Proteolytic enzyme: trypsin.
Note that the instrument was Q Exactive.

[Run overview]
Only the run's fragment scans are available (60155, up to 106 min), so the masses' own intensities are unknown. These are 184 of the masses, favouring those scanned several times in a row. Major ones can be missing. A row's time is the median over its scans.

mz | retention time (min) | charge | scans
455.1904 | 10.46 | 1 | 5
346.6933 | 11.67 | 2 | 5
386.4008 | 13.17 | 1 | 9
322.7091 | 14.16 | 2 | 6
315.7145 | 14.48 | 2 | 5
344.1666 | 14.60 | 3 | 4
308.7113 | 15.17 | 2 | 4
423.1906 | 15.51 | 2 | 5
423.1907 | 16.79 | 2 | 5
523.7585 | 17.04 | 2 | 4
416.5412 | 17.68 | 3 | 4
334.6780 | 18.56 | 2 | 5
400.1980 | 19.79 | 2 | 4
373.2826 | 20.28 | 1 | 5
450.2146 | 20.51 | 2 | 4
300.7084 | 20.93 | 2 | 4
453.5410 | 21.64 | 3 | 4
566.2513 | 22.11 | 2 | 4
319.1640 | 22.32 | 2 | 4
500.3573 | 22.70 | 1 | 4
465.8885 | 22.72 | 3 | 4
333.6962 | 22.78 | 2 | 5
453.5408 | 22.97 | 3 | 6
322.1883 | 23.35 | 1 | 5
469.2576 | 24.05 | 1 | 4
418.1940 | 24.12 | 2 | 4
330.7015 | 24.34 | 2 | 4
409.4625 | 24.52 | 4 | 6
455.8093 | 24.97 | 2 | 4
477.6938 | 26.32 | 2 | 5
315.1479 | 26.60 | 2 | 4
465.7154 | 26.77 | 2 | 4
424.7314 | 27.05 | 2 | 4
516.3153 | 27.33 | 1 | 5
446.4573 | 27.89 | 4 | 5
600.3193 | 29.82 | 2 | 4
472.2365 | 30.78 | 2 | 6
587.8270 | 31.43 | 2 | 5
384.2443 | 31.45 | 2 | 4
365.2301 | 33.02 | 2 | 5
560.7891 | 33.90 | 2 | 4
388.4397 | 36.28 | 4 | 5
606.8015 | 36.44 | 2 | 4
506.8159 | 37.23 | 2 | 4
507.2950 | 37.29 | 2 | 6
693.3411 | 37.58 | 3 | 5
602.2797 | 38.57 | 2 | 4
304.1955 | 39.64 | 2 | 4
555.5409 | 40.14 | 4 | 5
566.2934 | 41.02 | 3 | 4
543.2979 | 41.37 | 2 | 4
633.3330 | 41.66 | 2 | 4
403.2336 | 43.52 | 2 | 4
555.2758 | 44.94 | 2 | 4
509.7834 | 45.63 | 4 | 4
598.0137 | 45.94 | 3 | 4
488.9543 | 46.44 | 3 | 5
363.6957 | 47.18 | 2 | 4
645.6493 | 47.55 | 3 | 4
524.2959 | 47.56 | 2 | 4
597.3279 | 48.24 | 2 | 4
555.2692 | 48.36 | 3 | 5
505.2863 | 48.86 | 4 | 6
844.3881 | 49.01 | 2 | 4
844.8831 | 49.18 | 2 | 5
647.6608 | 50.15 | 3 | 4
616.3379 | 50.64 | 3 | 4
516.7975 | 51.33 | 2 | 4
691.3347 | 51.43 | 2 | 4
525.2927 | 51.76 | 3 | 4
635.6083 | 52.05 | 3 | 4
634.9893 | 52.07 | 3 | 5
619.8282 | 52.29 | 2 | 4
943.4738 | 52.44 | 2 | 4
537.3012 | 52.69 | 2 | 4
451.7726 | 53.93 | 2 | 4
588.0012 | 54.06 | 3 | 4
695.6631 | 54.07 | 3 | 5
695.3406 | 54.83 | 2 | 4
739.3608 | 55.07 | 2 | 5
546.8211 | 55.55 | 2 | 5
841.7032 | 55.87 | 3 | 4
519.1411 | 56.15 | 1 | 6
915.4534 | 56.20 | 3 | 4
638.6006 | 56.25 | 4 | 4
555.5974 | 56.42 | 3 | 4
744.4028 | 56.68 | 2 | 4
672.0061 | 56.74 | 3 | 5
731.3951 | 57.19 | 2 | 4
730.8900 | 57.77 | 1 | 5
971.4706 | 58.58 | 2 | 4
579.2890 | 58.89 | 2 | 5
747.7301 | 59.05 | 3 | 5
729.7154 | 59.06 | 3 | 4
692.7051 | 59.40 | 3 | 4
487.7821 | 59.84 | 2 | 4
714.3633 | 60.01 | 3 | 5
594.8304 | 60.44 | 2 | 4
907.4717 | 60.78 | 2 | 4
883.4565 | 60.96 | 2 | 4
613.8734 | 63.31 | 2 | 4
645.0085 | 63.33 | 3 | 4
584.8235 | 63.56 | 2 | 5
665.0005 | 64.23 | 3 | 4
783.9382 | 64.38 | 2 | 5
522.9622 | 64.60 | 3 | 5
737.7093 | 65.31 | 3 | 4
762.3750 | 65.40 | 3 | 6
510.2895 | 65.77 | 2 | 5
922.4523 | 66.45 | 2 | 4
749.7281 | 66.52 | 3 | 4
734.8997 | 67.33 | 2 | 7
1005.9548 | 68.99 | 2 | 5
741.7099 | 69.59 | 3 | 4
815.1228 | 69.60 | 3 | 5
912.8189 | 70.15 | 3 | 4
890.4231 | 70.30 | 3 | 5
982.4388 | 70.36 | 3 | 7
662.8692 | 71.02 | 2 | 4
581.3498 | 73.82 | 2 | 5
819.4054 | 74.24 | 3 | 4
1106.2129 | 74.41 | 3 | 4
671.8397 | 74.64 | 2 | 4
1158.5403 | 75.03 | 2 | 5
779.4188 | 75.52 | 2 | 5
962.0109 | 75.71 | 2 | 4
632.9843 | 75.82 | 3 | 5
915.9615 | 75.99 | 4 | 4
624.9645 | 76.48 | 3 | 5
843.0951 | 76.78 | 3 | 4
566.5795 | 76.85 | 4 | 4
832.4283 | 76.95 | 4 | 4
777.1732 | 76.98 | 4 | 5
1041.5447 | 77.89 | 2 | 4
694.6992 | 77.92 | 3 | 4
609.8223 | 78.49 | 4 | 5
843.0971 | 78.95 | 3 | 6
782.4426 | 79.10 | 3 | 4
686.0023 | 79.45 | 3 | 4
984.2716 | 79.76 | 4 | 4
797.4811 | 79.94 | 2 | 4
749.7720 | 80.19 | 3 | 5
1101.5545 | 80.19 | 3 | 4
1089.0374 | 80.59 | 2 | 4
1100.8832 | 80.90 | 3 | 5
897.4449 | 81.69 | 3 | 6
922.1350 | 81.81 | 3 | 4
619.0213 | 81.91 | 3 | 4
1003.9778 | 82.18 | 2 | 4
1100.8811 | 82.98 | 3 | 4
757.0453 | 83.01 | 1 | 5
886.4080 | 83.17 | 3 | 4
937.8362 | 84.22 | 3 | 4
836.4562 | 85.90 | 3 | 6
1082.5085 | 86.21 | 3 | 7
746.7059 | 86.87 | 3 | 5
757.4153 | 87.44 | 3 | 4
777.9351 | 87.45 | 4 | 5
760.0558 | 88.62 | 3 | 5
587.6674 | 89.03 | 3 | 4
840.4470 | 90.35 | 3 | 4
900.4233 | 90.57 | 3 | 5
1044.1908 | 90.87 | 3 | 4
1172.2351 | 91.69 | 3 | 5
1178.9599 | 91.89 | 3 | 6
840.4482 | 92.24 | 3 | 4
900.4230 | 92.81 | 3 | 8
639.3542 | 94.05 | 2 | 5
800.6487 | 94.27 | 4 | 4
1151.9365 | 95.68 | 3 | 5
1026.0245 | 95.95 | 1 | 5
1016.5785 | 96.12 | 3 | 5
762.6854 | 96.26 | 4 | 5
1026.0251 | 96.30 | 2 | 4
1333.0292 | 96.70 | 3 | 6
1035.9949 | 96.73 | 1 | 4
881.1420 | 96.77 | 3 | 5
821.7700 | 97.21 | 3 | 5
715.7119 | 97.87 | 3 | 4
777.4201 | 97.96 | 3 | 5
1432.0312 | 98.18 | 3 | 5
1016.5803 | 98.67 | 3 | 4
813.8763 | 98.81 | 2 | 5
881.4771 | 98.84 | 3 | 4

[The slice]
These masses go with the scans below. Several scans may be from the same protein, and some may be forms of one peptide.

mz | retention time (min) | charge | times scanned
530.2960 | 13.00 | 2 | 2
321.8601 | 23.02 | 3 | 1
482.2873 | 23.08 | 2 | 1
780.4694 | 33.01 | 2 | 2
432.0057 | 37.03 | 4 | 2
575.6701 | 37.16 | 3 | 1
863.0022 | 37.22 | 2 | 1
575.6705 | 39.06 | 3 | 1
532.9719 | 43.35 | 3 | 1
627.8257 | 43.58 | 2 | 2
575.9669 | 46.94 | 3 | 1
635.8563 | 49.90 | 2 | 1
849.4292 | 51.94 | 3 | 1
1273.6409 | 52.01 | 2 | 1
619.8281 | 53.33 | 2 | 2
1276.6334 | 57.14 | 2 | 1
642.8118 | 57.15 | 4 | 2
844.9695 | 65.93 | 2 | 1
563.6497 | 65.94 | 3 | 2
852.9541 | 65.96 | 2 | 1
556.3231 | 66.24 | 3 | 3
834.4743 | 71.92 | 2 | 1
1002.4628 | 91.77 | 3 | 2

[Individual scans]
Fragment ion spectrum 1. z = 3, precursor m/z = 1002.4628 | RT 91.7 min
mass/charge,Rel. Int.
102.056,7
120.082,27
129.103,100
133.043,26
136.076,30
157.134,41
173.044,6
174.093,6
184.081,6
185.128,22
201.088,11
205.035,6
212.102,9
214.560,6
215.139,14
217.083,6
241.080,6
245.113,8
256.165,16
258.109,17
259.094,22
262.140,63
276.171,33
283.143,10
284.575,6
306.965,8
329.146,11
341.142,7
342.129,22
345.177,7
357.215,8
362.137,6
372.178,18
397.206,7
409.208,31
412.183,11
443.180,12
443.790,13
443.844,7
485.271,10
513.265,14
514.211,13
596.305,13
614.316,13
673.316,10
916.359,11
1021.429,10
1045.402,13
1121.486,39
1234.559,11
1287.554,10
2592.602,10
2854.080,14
Best hit: ALAEGATPEDTAC[+57.0215]IEELLTTMDTYFKD - 0.90
Peak labels: 102.056 immonium E; 120.082 immonium F; 133.043 immonium C(cam); 136.076 immonium Y; 157.134 a2; 185.128 b2; 201.088 internal AE; 215.139 internal LT; 217.083 internal DT; 241.080 internal EE-H2O; 245.113 y2-NH3; 256.165 b3; 258.109 internal AEG; 259.094 internal EE; 262.140 y2; 276.171 internal FK; 329.146 internal AEGA; 342.129 internal PED; 372.178 internal IEE; 409.208 y3; 443.180 internal TPED; 485.271 a6; 513.265 b6; 514.211 internal PEDTA; 596.305 b7-H2O; 614.316 b7; 673.316 y5; 1121.486 y9; 1234.559 y10; 1287.554 b13

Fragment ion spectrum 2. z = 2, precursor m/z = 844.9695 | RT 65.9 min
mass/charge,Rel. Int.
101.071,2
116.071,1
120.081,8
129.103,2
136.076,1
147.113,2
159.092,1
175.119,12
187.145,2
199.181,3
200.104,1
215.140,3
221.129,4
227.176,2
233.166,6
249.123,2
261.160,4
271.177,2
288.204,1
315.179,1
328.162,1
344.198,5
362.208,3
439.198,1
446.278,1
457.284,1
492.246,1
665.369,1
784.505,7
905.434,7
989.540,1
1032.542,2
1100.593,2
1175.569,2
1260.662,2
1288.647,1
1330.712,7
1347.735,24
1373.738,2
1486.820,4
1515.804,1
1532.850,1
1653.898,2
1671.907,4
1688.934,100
Best hit: LLDQGIAGDNVGLLLR with a sodium ion in place of a proton (+21.982 Da); the site is not settled - 0.40
Peak labels: 101.071 immonium Q; 175.119 y1; 199.181 a2; 227.176 b2; 271.177 y2-NH3; 288.204 y2; 492.246 b4; 784.505 y7; 905.434 b9; 1175.569 b12; 1260.662 a13; 1288.647 b13; 1688.934 prec

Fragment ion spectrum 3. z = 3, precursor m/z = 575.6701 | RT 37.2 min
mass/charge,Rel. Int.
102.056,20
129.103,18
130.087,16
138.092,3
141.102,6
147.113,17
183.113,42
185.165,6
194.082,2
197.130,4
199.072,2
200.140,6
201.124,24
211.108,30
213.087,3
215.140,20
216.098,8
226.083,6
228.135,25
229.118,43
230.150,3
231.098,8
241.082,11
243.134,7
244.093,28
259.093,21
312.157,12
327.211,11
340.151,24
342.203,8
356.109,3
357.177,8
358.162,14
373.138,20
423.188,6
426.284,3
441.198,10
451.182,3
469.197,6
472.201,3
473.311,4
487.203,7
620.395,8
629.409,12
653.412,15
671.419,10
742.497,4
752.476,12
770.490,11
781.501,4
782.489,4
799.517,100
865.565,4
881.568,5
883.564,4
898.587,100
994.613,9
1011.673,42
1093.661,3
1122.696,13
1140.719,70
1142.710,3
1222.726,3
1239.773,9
Best hit: LNEEVEIVGIRPTKK - 0.99
Peak labels: 102.056 immonium E; 129.103 y1-H2O; 130.087 y1-NH3; 147.113 y1; 200.140 a2; 201.124 internal EV-CO; 211.108 b2-NH3; 215.140 internal EI-CO; 216.098 internal NE-CO; 226.083 internal NE-H2O; 228.135 b2; 229.118 internal EV; 230.150 internal TK; 231.098 internal EE-CO; 241.082 internal EE-H2O; 243.134 internal EI; 244.093 internal NE; 259.093 internal EE; 340.151 b3-NH3; 342.203 internal VEI; 357.177 b3; 358.162 internal EEV; 373.138 internal NEE; 426.284 internal VGIR; 469.197 b4-NH3; 473.311 y4; 487.203 internal EEVE; 620.395 y11++; 629.409 y5; 742.497 y6; 781.501 y7-H2O; 782.489 y7-NH3; 799.517 y7; 881.568 y8-NH3; 898.587 y8; 1011.673 y9; 1122.696 y10-H2O; 1140.719 y10; 1239.773 y11

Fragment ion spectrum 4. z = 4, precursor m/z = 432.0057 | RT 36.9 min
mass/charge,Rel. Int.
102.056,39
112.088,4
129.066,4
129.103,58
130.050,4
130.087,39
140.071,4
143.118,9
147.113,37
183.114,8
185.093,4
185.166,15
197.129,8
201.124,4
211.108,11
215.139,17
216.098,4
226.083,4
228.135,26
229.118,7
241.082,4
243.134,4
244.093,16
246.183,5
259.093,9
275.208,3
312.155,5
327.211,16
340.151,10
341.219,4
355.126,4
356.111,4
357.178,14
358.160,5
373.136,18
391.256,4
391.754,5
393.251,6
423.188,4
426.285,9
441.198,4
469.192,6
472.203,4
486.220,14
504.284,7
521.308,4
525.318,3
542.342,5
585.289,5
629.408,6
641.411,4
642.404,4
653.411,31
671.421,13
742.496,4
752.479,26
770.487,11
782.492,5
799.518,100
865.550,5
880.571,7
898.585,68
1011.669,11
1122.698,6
The same neutral mass as scan 3, in a different charge state and at about the same time. Recurring here: scan 3's b2, b3, y1, y5, y6, y7, y8 and y9.
Best hit: LNEEVEIVGIRPTKK - 0.99
Peak labels: 102.056 immonium E; 112.088 immonium R-NH3; 129.103 y1-H2O; 130.087 y1-NH3; 147.113 y1; 201.124 internal EV-CO; 211.108 b2-NH3; 215.139 internal EI-CO; 216.098 internal NE-CO; 226.083 internal NE-H2O; 228.135 b2; 229.118 internal EV; 241.082 internal EE-H2O; 243.134 internal EI; 244.093 internal NE; 259.093 internal EE; 275.208 y2; 340.151 b3-NH3; 355.126 internal NEE-H2O; 357.178 b3; 358.160 internal EEV; 373.136 internal NEE; 391.256 y7-H2O++; 426.285 internal VGIR; 469.192 b4-NH3; 472.203 internal NEEV; 486.220 b4; 585.289 b5; 629.408 y5; 742.496 y6; 782.492 y7-NH3; 799.518 y7; 880.571 y8-H2O; 898.585 y8; 1011.669 y9; 1122.698 y10-H2O

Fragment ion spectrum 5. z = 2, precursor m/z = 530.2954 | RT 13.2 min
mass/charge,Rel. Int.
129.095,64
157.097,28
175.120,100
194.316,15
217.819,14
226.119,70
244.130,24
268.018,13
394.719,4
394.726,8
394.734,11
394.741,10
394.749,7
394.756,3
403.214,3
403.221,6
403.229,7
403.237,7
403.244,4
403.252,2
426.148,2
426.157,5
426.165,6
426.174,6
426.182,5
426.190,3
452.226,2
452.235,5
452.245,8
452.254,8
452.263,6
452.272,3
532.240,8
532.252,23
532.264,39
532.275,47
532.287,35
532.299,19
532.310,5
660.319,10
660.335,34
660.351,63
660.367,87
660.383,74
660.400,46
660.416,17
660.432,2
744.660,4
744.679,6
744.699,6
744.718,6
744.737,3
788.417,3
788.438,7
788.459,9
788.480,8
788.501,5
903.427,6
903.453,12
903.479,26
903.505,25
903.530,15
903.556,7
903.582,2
Best hit: GVDKKEVER - 0.99
Peak labels: 157.097 b2; 175.120 y1; 244.130 a3; 394.734 y6++; 403.229 y3; 452.245 y7++; 532.275 y4; 660.367 y5; 788.459 y6; 903.479 y7

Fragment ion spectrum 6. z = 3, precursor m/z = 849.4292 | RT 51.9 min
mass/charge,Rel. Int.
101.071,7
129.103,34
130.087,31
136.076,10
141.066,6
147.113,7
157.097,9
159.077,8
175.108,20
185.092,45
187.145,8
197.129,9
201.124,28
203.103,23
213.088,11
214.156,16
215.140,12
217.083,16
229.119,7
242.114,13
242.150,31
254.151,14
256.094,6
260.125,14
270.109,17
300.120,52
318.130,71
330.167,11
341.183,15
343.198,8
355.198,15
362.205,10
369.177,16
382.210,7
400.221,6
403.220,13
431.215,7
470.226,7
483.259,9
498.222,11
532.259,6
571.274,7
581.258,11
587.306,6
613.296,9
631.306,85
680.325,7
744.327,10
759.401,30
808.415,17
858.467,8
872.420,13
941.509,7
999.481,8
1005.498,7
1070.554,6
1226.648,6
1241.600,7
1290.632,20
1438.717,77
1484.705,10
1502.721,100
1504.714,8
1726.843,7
Best hit: TTDITGTIQLPDGVEM[+15.9949]VKPGDNTK - 0.99
Peak labels: 101.071 immonium Q; 129.103 y1-H2O; 130.087 y1-NH3; 141.066 internal TG-H2O; 147.113 y1; 157.097 internal GV; 159.077 internal TG; 175.108 a2; 185.092 b2-H2O; 187.145 internal IT-CO; 197.129 internal IT-H2O; 201.124 internal DI-CO; 203.103 b2; 213.088 internal PD; 214.156 internal IQ-CO; 215.140 internal IT; 217.083 internal TD; 229.119 internal DI; 242.114 internal TGT-H2O; 242.150 internal IQ; 260.125 internal TGT; 270.109 internal PDG; 300.120 b3-H2O; 318.130 b3; 330.167 internal TDI; 343.198 internal TIQ; 362.205 y3; 369.177 internal PDGV; 400.221 internal GTIQ; 403.220 a4; 431.215 b4; 498.222 internal PDGVE; 532.259 b5; 571.274 b6-H2O; 613.296 y6-H2O; 631.306 y6; 759.401 y7; 858.467 y8; 941.509 y9-CH4SO; 1005.498 y9; 1070.554 y10-CH4SO; 1226.648 y12-CH4SO; 1290.632 y12; 1438.717 y14-CH4SO; 1484.705 y14-H2O; 1502.721 y14; 1726.843 y16-NH3

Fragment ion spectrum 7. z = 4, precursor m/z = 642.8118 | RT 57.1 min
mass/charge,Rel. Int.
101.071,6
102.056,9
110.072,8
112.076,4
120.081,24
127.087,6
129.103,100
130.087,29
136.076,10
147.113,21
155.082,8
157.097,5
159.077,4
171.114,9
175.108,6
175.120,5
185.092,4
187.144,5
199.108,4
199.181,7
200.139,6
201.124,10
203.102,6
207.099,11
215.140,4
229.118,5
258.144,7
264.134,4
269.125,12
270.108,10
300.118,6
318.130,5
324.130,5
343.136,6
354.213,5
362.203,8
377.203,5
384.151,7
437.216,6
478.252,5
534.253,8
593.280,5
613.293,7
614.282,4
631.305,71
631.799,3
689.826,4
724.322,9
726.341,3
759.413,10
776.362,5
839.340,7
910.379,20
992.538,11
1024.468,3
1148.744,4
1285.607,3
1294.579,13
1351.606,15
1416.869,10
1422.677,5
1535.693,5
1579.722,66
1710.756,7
Best hit: TTDITGTIQLPDGVEMVKPGDNTK + a calcium ion in place of two protons (+37.947 Da) (site open) - 0.40
Peak labels: 101.071 immonium Q; 102.056 immonium E; 127.087 internal PG-CO; 129.103 y1-H2O; 130.087 y1-NH3; 147.113 y1; 155.082 internal PG; 157.097 internal GV; 159.077 internal TG; 175.108 a2; 185.092 b2-H2O; 187.144 internal IT-CO; 201.124 internal DI-CO; 203.102 b2; 215.140 internal IT; 229.118 internal DI; 270.108 internal PGD; 300.118 b3-H2O; 318.130 b3; 362.203 y3; 384.151 internal PGDN; 534.253 y5; 613.293 y6-H2O; 614.282 y6-NH3; 631.305 y6; 1294.579 b12; 1351.606 b13; 1579.722 b15; 1710.756 b16

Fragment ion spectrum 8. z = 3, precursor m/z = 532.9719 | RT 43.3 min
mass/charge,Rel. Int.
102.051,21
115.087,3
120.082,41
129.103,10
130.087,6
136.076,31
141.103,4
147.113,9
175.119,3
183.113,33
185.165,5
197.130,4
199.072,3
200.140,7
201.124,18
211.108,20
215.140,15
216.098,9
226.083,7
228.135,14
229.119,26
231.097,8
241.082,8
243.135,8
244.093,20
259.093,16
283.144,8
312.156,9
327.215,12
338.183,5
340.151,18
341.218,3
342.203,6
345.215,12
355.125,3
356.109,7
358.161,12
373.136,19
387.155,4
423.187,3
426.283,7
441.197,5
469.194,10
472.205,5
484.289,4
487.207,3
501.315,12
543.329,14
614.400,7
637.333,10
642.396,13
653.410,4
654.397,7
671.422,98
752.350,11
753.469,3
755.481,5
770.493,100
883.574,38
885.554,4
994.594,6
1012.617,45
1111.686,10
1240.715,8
Relative to scan 3, the neutral mass is about 128.09 Da lighter. Recurring here: scan 3's b2 and y1. Shifted by that mass: that scan's y4 to 345.215 (y3 here), y5 to 501.315 (y4 here), y6 to 614.400 (y5 here), y7 to 671.422 (y6 here), y8 to 770.493 (y7 here).
Best hit: LNEEVEIVGIRPTK - 0.99
Peak labels: 129.103 y1-H2O; 130.087 y1-NH3; 147.113 y1; 200.140 a2; 201.124 internal EV-CO; 211.108 b2-NH3; 215.140 internal EI-CO; 216.098 internal NE-CO; 226.083 internal NE-H2O; 228.135 b2; 229.119 internal EV; 231.097 internal EE-CO; 241.082 internal EE-H2O; 243.135 internal EI; 244.093 internal NE; 259.093 internal EE; 327.215 internal GIR; 340.151 b3-NH3; 342.203 internal VEI; 345.215 y3; 355.125 internal NEE-H2O; 358.161 internal EEV; 373.136 internal NEE; 426.283 internal VGIR; 469.194 b4-NH3; 472.205 internal NEEV; 484.289 y4-NH3; 487.207 internal EEVE; 501.315 y4; 614.400 y5; 653.410 y6-H2O; 654.397 y6-NH3; 671.422 y6; 753.469 y7-NH3; 770.493 y7; 883.574 y8; 1012.617 y9; 1111.686 y10

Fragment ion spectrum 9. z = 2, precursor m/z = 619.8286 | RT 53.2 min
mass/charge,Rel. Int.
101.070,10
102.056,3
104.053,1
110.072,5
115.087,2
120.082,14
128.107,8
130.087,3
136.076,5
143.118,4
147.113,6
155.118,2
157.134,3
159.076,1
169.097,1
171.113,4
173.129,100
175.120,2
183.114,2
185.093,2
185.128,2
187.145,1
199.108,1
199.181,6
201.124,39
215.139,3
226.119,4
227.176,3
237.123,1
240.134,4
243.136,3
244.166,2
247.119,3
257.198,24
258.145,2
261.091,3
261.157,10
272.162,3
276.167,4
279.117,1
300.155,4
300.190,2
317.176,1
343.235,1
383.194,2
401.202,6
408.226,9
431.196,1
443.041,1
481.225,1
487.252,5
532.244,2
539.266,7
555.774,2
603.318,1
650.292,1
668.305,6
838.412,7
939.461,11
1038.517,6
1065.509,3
Best hit: TVVTGIEMFNK - 0.99
Peak labels: 102.056 immonium E; 104.053 immonium M; 120.082 immonium F; 130.087 y1-NH3; 143.118 internal GI-CO; 147.113 y1; 159.076 internal TG; 171.113 internal GI; 173.129 a2; 183.114 b2-H2O; 201.124 b2; 215.139 internal IE-CO; 240.134 internal VTG-H2O; 243.136 internal IE; 258.145 internal VTG; 261.091 internal EM; 261.157 y2; 272.162 internal TGI; 279.117 internal MF; 300.155 internal GIE; 300.190 b3; 401.202 internal TGIE; 408.226 y3; 431.196 internal GIEM; 539.266 y4; 650.292 y5-H2O; 668.305 y5; 838.412 y7; 939.461 y8; 1038.517 y9

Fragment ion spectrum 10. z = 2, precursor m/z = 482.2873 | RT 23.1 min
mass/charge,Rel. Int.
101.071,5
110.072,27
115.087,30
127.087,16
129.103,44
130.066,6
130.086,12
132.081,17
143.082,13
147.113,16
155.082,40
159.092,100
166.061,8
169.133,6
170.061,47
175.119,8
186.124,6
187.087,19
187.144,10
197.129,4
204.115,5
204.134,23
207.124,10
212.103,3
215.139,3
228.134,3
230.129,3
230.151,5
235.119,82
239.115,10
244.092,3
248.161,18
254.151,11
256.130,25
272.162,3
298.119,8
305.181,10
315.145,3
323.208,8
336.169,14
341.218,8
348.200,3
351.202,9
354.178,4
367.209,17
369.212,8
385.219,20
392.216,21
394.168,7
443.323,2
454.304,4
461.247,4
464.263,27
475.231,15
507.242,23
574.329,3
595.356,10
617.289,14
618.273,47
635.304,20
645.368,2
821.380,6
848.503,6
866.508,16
Best hit: PGTILPHTK - 0.99
Peak labels: 110.072 immonium H; 127.087 a2; 129.103 y1-H2O; 130.086 y1-NH3; 147.113 y1; 155.082 b2; 228.134 a3; 230.151 y2-H2O; 248.161 y2; 254.151 internal GTI-H2O; 256.130 b3; 272.162 internal GTI; 336.169 internal PHT; 341.218 a4; 351.202 b4-H2O; 367.209 y3-H2O; 369.212 b4; 385.219 y3; 464.263 y4-H2O; 595.356 y5; 848.503 y8-H2O; 866.508 y8

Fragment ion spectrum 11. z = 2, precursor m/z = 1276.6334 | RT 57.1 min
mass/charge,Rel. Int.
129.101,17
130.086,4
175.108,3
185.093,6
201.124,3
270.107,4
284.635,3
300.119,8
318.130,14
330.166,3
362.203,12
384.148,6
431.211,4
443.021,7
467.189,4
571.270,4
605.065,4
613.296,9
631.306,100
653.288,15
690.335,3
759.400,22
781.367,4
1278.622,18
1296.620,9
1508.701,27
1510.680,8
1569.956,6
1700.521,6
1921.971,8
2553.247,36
Best hit: TTDITGTIQLPDGVEMVKPGDNTK + a sodium ion in place of a proton (+21.982 Da) (site open) - 0.40
Peak labels: 129.101 y1-H2O; 130.086 y1-NH3; 175.108 a2; 185.093 b2-H2O; 270.107 internal PGD; 300.119 b3-H2O; 318.130 b3; 330.166 internal TDI; 362.203 y3; 431.211 b4; 571.270 b6-H2O; 613.296 y6-H2O; 631.306 y6; 690.335 b7; 759.400 y7; 1278.622 b12; 1508.701 y14; 1921.971 b18

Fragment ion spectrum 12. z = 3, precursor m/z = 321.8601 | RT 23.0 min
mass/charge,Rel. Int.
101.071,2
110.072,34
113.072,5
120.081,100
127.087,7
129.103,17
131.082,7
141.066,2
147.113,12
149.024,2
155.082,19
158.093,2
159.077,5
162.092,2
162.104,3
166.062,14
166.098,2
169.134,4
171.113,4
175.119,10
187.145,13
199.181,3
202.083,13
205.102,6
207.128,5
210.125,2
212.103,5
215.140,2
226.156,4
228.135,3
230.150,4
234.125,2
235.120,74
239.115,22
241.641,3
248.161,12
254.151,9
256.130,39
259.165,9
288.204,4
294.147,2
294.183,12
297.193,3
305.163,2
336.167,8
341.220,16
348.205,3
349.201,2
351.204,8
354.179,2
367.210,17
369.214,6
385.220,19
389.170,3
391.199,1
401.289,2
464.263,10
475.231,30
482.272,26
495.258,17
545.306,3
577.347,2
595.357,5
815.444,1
The same neutral mass as scan 10, at another charge and at about the same time. Recurring here: that scan's b2, b3, b4, y1, y2, y3 and y5.
Best hit: PGTILPHTK - 0.99
Peak labels: 110.072 immonium H; 127.087 a2; 129.103 y1-H2O; 147.113 y1; 155.082 b2; 228.135 a3; 230.150 y2-H2O; 241.641 y4++; 248.161 y2; 256.130 b3; 336.167 internal PHT; 341.220 a4; 348.205 internal LPH; 351.204 b4-H2O; 367.210 y3-H2O; 369.214 b4; 385.220 y3; 464.263 y4-H2O; 482.272 y4; 577.347 y5-H2O; 595.357 y5

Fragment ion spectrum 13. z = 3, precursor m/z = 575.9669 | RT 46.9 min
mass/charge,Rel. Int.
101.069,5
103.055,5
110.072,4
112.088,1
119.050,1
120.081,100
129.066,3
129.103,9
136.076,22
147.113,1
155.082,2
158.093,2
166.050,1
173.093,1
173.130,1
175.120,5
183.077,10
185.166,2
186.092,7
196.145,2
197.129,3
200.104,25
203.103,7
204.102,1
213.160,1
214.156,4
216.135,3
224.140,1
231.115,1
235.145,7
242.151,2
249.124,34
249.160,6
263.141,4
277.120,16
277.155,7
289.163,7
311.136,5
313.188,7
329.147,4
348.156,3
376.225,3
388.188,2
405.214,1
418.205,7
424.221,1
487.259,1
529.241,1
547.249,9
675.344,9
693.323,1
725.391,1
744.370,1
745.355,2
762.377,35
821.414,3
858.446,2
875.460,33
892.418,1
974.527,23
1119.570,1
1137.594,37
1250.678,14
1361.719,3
Best hit: FEAQIYVLSKEEGGR - 0.99
Peak labels: 112.088 immonium R-NH3; 120.081 immonium F; 136.076 immonium Y; 158.093 y1-NH3; 175.120 y1; 185.166 internal VL-CO; 200.104 internal AQ; 213.160 internal VL; 214.156 internal QI-CO; 216.135 internal SK; 235.145 internal YV-CO; 242.151 internal QI; 249.124 a2; 249.160 internal IY-CO; 263.141 internal YV; 277.120 b2; 277.155 internal IY; 289.163 y3; 311.136 internal EAQ-H2O; 313.188 internal AQI; 329.147 internal EAQ; 348.156 b3; 376.225 internal IYV; 405.214 internal QIY; 418.205 y4; 529.241 y5-H2O; 547.249 y5; 675.344 y6; 725.391 y13++; 744.370 y7-H2O; 745.355 y7-NH3; 762.377 y7; 875.460 y8; 974.527 y9; 1137.594 y10; 1250.678 y11; 1361.719 y12-NH3

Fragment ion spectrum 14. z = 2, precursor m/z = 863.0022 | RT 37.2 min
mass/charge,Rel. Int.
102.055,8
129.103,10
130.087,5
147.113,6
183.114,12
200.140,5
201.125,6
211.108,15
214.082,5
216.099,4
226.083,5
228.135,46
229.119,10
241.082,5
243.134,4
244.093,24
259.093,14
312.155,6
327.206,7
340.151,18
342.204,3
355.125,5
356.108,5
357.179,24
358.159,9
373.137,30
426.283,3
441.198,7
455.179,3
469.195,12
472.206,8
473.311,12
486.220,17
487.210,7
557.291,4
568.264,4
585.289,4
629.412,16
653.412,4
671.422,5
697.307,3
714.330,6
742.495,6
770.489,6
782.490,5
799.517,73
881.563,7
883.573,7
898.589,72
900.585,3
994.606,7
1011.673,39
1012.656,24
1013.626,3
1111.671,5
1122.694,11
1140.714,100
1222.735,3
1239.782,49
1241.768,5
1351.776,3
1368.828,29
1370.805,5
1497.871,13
Same neutral mass as scan 3, at another charge and at about the same time. The peaks in common include scan 3's y4, y5, y6, y7, y8, y9, y10 and y11.
Best hit: LNEEVEIVGIRPTKK - 0.99
Peak labels: 102.055 immonium E; 129.103 y1-H2O; 130.087 y1-NH3; 147.113 y1; 200.140 a2; 201.125 internal EV-CO; 211.108 b2-NH3; 216.099 internal NE-CO; 226.083 internal NE-H2O; 228.135 b2; 229.119 internal EV; 241.082 internal EE-H2O; 243.134 internal EI; 244.093 internal NE; 259.093 internal EE; 327.206 internal PTK; 340.151 b3-NH3; 342.204 internal VEI; 355.125 internal NEE-H2O; 357.179 b3; 358.159 internal EEV; 373.137 internal NEE; 426.283 internal VGIR; 469.195 b4-NH3; 472.206 internal NEEV; 473.311 y4; 486.220 b4; 557.291 a5; 568.264 b5-NH3; 585.289 b5; 629.412 y5; 697.307 b6-NH3; 714.330 b6; 742.495 y6; 782.490 y7-NH3; 799.517 y7; 881.563 y8-NH3; 898.589 y8; 1011.673 y9; 1122.694 y10-H2O; 1140.714 y10; 1239.782 y11; 1368.828 y12; 1497.871 y13

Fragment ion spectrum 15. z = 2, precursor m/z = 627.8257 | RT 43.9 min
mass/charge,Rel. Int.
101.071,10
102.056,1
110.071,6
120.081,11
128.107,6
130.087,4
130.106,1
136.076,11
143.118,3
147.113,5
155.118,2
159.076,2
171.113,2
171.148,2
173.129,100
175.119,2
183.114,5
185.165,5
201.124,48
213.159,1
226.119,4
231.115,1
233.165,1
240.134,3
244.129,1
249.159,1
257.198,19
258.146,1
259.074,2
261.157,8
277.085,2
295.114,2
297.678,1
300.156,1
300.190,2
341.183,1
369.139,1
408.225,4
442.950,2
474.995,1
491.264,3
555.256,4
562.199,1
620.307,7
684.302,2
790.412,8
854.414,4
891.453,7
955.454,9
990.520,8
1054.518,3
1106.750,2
Relative to scan 9, this peptide measures about 15.99 Da heavier. Shared peaks include that scan's b2, b3, y1, y2 and y3. Shifted by that mass: that scan's y4 to 555.256, y5 to 684.302, y7 to 854.414, y8 to 955.454, y9 to 1054.518.
Best hit: TVVTGIEM[+15.9949]FNK - 0.99
Peak labels: 102.056 immonium E; 120.081 immonium F; 130.087 y1-NH3; 143.118 internal GI-CO; 147.113 y1; 159.076 internal TG; 171.113 internal GI; 173.129 a2; 183.114 b2-H2O; 201.124 b2; 240.134 internal VTG-H2O; 244.129 y2-NH3; 258.146 internal VTG; 259.074 internal EM[+15.9949]-H2O; 261.157 y2; 277.085 internal EM[+15.9949]; 300.156 internal GIE; 300.190 b3; 408.225 y3; 491.264 y4-CH4SO; 555.256 y4; 620.307 y5-CH4SO; 684.302 y5; 790.412 y7-CH4SO; 854.414 y7; 891.453 y8-CH4SO; 955.454 y8; 990.520 y9-CH4SO; 1054.518 y9

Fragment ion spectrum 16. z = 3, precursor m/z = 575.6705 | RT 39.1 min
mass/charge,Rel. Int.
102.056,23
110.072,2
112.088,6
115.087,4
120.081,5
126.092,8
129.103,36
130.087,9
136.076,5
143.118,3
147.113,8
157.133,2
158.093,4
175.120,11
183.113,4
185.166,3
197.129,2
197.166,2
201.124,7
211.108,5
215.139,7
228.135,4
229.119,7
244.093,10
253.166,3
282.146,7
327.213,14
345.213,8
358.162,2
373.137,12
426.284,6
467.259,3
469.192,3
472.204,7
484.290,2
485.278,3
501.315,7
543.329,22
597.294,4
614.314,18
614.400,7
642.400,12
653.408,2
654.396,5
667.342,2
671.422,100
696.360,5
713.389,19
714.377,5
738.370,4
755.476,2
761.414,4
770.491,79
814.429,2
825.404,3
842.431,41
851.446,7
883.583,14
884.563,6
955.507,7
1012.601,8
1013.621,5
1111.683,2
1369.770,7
Against scan 8, this peptide measures about 128.10 Da heavier. Shared peaks include that scan's y3, y4, y5, y6, y7, y8, y9 and y10.
Best hit: KLNEEVEIVGIRPTK - 0.99
Peak labels: 102.056 immonium E; 112.088 immonium R-NH3; 129.103 y1-H2O; 130.087 y1-NH3; 147.113 y1; 201.124 internal EV-CO; 211.108 internal EV-H2O; 228.135 internal LN; 229.119 internal EV; 244.093 internal NE; 327.213 y6-H2O++; 345.213 y3; 358.162 internal EEV; 373.137 internal NEE; 426.284 internal VGIR; 467.259 b4-H2O; 472.204 internal NEEV; 484.290 y4-NH3; 485.278 b4; 501.315 y4; 597.294 b5-NH3; 614.314 b5; 614.400 y5; 653.408 y6-H2O; 654.396 y6-NH3; 671.422 y6; 696.360 b6-NH3; 713.389 b6; 770.491 y7; 814.429 a7; 825.404 b7-NH3; 842.431 b7; 883.583 y8; 955.507 b8; 1012.601 y9; 1111.683 y10; 1369.770 y12

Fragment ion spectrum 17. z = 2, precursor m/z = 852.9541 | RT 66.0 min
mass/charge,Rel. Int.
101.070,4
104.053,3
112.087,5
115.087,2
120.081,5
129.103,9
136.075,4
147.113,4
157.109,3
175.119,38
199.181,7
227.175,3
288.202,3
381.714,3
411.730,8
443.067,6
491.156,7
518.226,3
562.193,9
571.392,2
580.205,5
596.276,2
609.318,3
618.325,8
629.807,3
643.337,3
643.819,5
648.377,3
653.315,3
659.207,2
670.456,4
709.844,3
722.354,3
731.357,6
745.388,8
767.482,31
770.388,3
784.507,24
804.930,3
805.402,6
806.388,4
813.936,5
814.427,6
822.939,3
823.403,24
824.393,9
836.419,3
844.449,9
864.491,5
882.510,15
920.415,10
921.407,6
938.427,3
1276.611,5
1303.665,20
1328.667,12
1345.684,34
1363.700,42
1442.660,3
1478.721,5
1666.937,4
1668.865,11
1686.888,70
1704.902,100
Best hit: LLDQGIAGDNVGLLLR, carrying a calcium ion in place of two protons (+37.947 Da) at an undetermined site - 0.90
Peak labels: 101.070 immonium Q; 112.087 immonium R-NH3; 157.109 y1-H2O; 175.119 y1; 199.181 a2; 227.175 b2; 288.202 y2; 571.392 y5; 609.318 y12-H2O++; 618.325 y12++; 670.456 y6; 731.357 y14-NH3++; 767.482 y7-NH3; 784.507 y7; 844.449 prec-NH3++; 921.407 b9; 1345.684 y13-H2O; 1363.700 y13; 1478.721 y14; 1704.902 prec

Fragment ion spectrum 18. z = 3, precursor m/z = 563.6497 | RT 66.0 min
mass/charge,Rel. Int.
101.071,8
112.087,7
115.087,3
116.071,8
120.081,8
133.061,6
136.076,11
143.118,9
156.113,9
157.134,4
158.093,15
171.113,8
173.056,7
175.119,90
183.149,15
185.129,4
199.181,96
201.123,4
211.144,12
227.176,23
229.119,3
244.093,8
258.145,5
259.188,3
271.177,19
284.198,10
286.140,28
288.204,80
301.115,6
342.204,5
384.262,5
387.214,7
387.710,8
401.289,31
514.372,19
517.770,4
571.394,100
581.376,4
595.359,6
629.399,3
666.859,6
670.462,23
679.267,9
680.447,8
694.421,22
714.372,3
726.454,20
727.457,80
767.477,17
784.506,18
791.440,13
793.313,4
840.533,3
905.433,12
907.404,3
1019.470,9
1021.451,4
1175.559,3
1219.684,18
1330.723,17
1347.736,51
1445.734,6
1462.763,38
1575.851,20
Against scan 17, this peptide measures about 15.97 Da lighter. Shared peaks include that scan's b2, y1, y2, y5, y6 and y7. Moved by the same mass: that scan's b9 to 905.433, y13 to 1347.736, y14 to 1462.763.
Best hit: LLDQGIAGDNVGLLLR with a sodium ion in place of a proton (+21.982 Da); the site is not settled - 0.90
Peak labels: 101.071 immonium Q; 112.087 immonium R-NH3; 143.118 internal GI-CO; 157.134 internal IA-CO; 158.093 y1-NH3; 171.113 internal GI; 175.119 y1; 185.129 internal IA; 199.181 a2; 201.123 internal LD-CO; 227.176 b2; 229.119 internal LD; 244.093 internal DQ; 271.177 y2-NH3; 284.198 internal GLL; 288.204 y2; 301.115 internal DQG; 342.204 b3; 384.262 y3-NH3; 401.289 y3; 514.372 y4; 571.394 y5; 670.462 y6; 767.477 y7-NH3; 784.506 y7; 905.433 b9; 1019.470 b10; 1175.559 b12; 1219.684 y12; 1330.723 y13-NH3; 1347.736 y13; 1445.734 y14-NH3; 1462.763 y14; 1575.851 y15

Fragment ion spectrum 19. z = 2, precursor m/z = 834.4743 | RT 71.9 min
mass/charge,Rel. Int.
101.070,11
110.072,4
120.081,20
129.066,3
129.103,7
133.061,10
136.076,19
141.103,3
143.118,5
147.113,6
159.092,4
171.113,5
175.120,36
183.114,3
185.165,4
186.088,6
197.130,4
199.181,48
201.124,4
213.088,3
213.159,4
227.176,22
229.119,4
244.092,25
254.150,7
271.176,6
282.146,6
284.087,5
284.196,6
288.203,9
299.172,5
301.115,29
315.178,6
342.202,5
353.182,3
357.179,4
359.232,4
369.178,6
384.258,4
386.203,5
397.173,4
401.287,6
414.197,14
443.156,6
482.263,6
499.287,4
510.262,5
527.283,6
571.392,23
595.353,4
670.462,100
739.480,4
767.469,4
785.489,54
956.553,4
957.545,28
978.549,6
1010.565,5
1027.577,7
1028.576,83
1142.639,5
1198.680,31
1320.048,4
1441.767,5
Relative to scan 18, the neutral mass is about 20.99 Da lighter. Shared peaks include that scan's b2, b3, y1, y2, y3, y5 and y6. Moved by the same mass: scan 18's y12 to 1198.680, y14 to 1441.767.
Best hit: LLDQGIAGDN[+0.9840]VGLLLR - 0.99
Peak labels: 101.070 immonium Q; 129.066 internal AG; 143.118 internal GI-CO; 171.113 internal GI; 175.120 y1; 186.088 internal QG; 199.181 a2; 201.124 internal LD-CO; 227.176 b2; 229.119 internal LD; 244.092 internal DQ; 271.176 y2-NH3; 284.196 internal GLL; 288.203 y2; 299.172 internal QGI; 301.115 internal DQG; 342.202 b3; 357.179 internal LDQ; 384.258 y3-NH3; 401.287 y3; 414.197 internal LDQG; 499.287 a5; 527.283 b5; 571.392 y5; 670.462 y6; 785.489 y7; 957.545 y9; 1010.565 y10-H2O; 1028.576 y10; 1198.680 y12; 1441.767 y14

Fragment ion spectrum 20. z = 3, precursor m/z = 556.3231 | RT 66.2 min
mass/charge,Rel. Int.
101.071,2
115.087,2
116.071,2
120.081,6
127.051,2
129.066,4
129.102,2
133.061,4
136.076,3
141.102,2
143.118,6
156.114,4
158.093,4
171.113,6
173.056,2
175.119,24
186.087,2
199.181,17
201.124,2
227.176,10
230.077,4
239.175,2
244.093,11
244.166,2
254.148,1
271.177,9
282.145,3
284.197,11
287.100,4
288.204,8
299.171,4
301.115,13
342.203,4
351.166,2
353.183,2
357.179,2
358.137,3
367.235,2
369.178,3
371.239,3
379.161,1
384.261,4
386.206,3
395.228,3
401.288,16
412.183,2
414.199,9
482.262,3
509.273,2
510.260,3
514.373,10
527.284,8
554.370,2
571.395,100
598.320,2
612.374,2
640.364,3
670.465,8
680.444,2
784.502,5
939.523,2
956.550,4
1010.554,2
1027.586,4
Against scan 19, this peptide measures about 0.99 Da lighter. Shared peaks include that scan's b2, b3, b5, y1, y2, y3, y5 and y6. Shifted by that mass: scan 19's y7 to 784.502, y9 to 956.550, y10 to 1027.586.
Best hit: LLDQGIAGDNVGLLLR - 0.99
Peak labels: 101.071 immonium Q; 129.066 internal AG; 143.118 internal GI-CO; 158.093 y1-NH3; 171.113 internal GI; 173.056 internal GD; 175.119 y1; 186.087 internal QG; 199.181 a2; 227.176 b2; 230.077 internal DN; 244.093 internal DQ; 271.177 y2-NH3; 284.197 internal GLL; 287.100 internal GDN; 288.204 y2; 299.171 internal QGI; 301.115 internal DQG; 342.203 b3; 357.179 internal LDQ; 358.137 internal AGDN; 384.261 y3-NH3; 401.288 y3; 414.199 internal LDQG; 509.273 b5-H2O; 510.260 b5-NH3; 514.373 y4; 527.284 b5; 554.370 y5-NH3; 571.395 y5; 612.374 a6; 640.364 b6; 670.465 y6; 784.502 y7; 939.523 y9-NH3; 956.550 y9; 1027.586 y10

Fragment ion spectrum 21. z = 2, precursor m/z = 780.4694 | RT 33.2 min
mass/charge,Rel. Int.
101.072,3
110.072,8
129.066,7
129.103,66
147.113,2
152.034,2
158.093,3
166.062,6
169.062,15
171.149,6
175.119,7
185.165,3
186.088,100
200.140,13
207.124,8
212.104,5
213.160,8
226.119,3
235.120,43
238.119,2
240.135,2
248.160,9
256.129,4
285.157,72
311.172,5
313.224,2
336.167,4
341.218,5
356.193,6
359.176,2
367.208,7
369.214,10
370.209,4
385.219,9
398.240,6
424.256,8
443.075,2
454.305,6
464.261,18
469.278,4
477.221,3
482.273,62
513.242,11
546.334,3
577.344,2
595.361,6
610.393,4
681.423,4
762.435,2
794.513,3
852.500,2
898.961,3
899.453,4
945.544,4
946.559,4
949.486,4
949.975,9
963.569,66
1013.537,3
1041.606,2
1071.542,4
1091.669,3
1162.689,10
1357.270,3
Compared with scan 10, the neutral mass is about 596.36 Da heavier. Shared peaks include that scan's y1, y2, y3 and y5. Moved by the same mass: that scan's b3 to 852.500 (b9 here).
Best hit: GQVLAKPGTILPHTK - 0.99
Peak labels: 101.072 immonium Q; 110.072 immonium H; 129.103 y1-H2O; 147.113 y1; 158.093 a2; 169.062 b2-NH3; 185.165 internal VL-CO; 186.088 b2; 200.140 internal AK; 207.124 internal PH-CO; 213.160 internal VL; 235.120 internal PH; 238.119 internal PGT-H2O; 248.160 y2; 256.129 internal PGT; 285.157 b3; 313.224 internal LAK; 336.167 internal PHT; 341.218 internal QVL; 367.208 y3-H2O; 369.214 internal PGTI; 385.219 y3; 398.240 b4; 464.261 y4-H2O; 469.278 b5; 482.273 y4; 546.334 y10++; 577.344 y5-H2O; 595.361 y5; 852.500 b9; 945.544 y9-H2O; 963.569 y9; 1091.669 y10; 1162.689 y11

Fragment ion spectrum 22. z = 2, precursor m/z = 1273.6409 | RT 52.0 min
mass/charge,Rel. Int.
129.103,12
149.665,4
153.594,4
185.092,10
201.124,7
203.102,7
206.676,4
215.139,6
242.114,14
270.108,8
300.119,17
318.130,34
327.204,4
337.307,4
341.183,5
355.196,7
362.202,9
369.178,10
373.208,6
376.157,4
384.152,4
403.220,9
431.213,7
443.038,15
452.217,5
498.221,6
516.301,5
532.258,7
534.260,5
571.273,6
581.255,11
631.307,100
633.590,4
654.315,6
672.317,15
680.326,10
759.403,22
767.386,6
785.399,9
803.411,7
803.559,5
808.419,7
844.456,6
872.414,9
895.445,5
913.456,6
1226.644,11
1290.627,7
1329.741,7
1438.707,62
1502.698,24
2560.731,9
The same neutral mass as scan 6, at another charge and at about the same time. The peaks in common include scan 6's b3, b4, b5, y3, y6, y7, y12 and y14.
Best hit: TTDITGTIQLPDGVEM[+15.9949]VKPGDNTK - 0.99
Peak labels: 129.103 y1-H2O; 185.092 b2-H2O; 203.102 b2; 215.139 internal IT; 270.108 internal PDG; 300.119 b3-H2O; 318.130 b3; 362.202 y3; 369.178 internal PDGV; 373.208 internal ITGT; 384.152 internal PGDN; 403.220 a4; 431.213 b4; 498.221 internal PDGVE; 532.258 b5; 534.260 y5; 571.273 b6-H2O; 631.307 y6; 672.317 b7-H2O; 759.403 y7; 785.399 b8-H2O; 803.411 b8; 808.419 y15++; 913.456 b9-H2O; 1226.644 y12-CH4SO; 1290.627 y12; 1438.707 y14-CH4SO; 1502.698 y14

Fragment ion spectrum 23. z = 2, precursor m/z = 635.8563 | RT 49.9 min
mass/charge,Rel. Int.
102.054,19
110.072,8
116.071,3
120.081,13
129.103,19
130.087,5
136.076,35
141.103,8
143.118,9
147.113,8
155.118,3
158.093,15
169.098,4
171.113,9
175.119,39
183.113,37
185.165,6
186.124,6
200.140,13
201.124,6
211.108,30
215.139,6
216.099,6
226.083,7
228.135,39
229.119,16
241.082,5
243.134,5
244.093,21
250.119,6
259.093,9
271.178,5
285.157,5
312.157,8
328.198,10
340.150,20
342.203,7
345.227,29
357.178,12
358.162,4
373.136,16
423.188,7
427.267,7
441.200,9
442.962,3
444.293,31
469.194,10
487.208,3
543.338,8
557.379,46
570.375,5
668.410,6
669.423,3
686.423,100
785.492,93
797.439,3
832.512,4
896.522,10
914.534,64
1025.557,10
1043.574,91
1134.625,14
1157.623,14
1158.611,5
Compared with scan 8, this peptide measures about 326.20 Da lighter. The peaks in common include scan 8's b2. Moved by the same mass: that scan's y4 to 175.119 (y1 here), y6 to 345.227 (y3 here), y7 to 444.293 (y4 here), y8 to 557.379 (y5 here), y9 to 686.423 (y6 here).
Best hit: LNEEVEIVGIR - 0.99
Peak labels: 102.054 immonium E; 143.118 internal GI-CO; 158.093 y1-NH3; 171.113 internal GI; 175.119 y1; 200.140 a2; 201.124 internal EV-CO; 211.108 b2-NH3; 215.139 internal EI-CO; 216.099 internal NE-CO; 226.083 internal NE-H2O; 228.135 b2; 229.119 internal EV; 241.082 internal EE-H2O; 243.134 internal EI; 244.093 internal NE; 259.093 internal EE; 271.178 y2-NH3; 328.198 y3-NH3; 340.150 b3-NH3; 342.203 internal VEI; 345.227 y3; 357.178 b3; 358.162 internal EEV; 373.136 internal NEE; 427.267 y4-NH3; 444.293 y4; 469.194 b4-NH3; 487.208 internal EEVE; 557.379 y5; 668.410 y6-H2O; 686.423 y6; 785.492 y7; 896.522 y8-H2O; 914.534 y8; 1025.557 y9-H2O; 1043.574 y9; 1157.623 y10

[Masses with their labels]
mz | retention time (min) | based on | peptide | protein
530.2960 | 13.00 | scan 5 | GVDKKEVER | tufA
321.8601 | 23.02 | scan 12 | PGTILPHTK | tufA
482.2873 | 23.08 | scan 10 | PGTILPHTK | tufA
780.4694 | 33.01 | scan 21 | GQVLAKPGTILPHTK | tufA
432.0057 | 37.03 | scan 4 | LNEEVEIVGIRPTKK | tufA
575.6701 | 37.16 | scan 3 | LNEEVEIVGIRPTKK | tufA
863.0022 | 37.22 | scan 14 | LNEEVEIVGIRPTKK | tufA
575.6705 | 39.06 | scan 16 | KLNEEVEIVGIRPTK | tufA
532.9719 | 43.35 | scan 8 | LNEEVEIVGIRPTK | tufA
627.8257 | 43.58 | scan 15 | TVVTGIEM[+15.9949]FNK | tufA
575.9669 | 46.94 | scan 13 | FEAQIYVLSKEEGGR | tufA
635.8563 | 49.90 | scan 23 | LNEEVEIVGIR | tufA
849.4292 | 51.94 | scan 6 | TTDITGTIQLPDGVEM[+15.9949]VKPGDNTK | tufA
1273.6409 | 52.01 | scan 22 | TTDITGTIQLPDGVEM[+15.9949]VKPGDNTK | tufA
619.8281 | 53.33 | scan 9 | TVVTGIEMFNK | tufA
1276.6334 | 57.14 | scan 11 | TTDITGTIQLPDGVEMVKPGDNTK with a sodium ion in place of a proton (+21.982 Da) (unlocalised) (only a guess) | tufA, if the peptide is right
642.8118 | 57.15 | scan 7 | TTDITGTIQLPDGVEMVKPGDNTK + a calcium ion in place of two protons (+37.947 Da) (site open) (only a guess) | tufA, if the peptide is right
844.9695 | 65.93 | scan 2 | LLDQGIAGDNVGLLLR with a sodium ion in place of a proton (+21.982 Da) (unlocalised) (only a guess) | tufA, if the peptide is right
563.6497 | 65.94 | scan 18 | LLDQGIAGDNVGLLLR, carrying a sodium ion in place of a proton (+21.982 Da) at an undetermined site | tufA
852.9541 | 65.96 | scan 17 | LLDQGIAGDNVGLLLR, carrying a calcium ion in place of two protons (+37.947 Da) at an undetermined site | tufA
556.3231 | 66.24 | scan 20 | LLDQGIAGDNVGLLLR | tufA
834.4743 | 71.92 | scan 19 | LLDQGIAGDN[+0.9840]VGLLLR | tufA
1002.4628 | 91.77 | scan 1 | ALAEGATPEDTAC[+57.0215]IEELLTTMDTYFKD | tufA

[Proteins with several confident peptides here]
- Scans 1, 3, 4, 5, 6, 8, 9, 10, 12, 13, 14, 15, 16, 17, 18, 19, 20, 21, 22 and 23: 12 peptides of Elongation factor Tu (tufA, A0A0B7GXP9, Treponema phagedenis). These scans cover residues 177-203, 239-320 and 336-359 of its 395 residues. Scans 2, 7 and 11 may belong here too.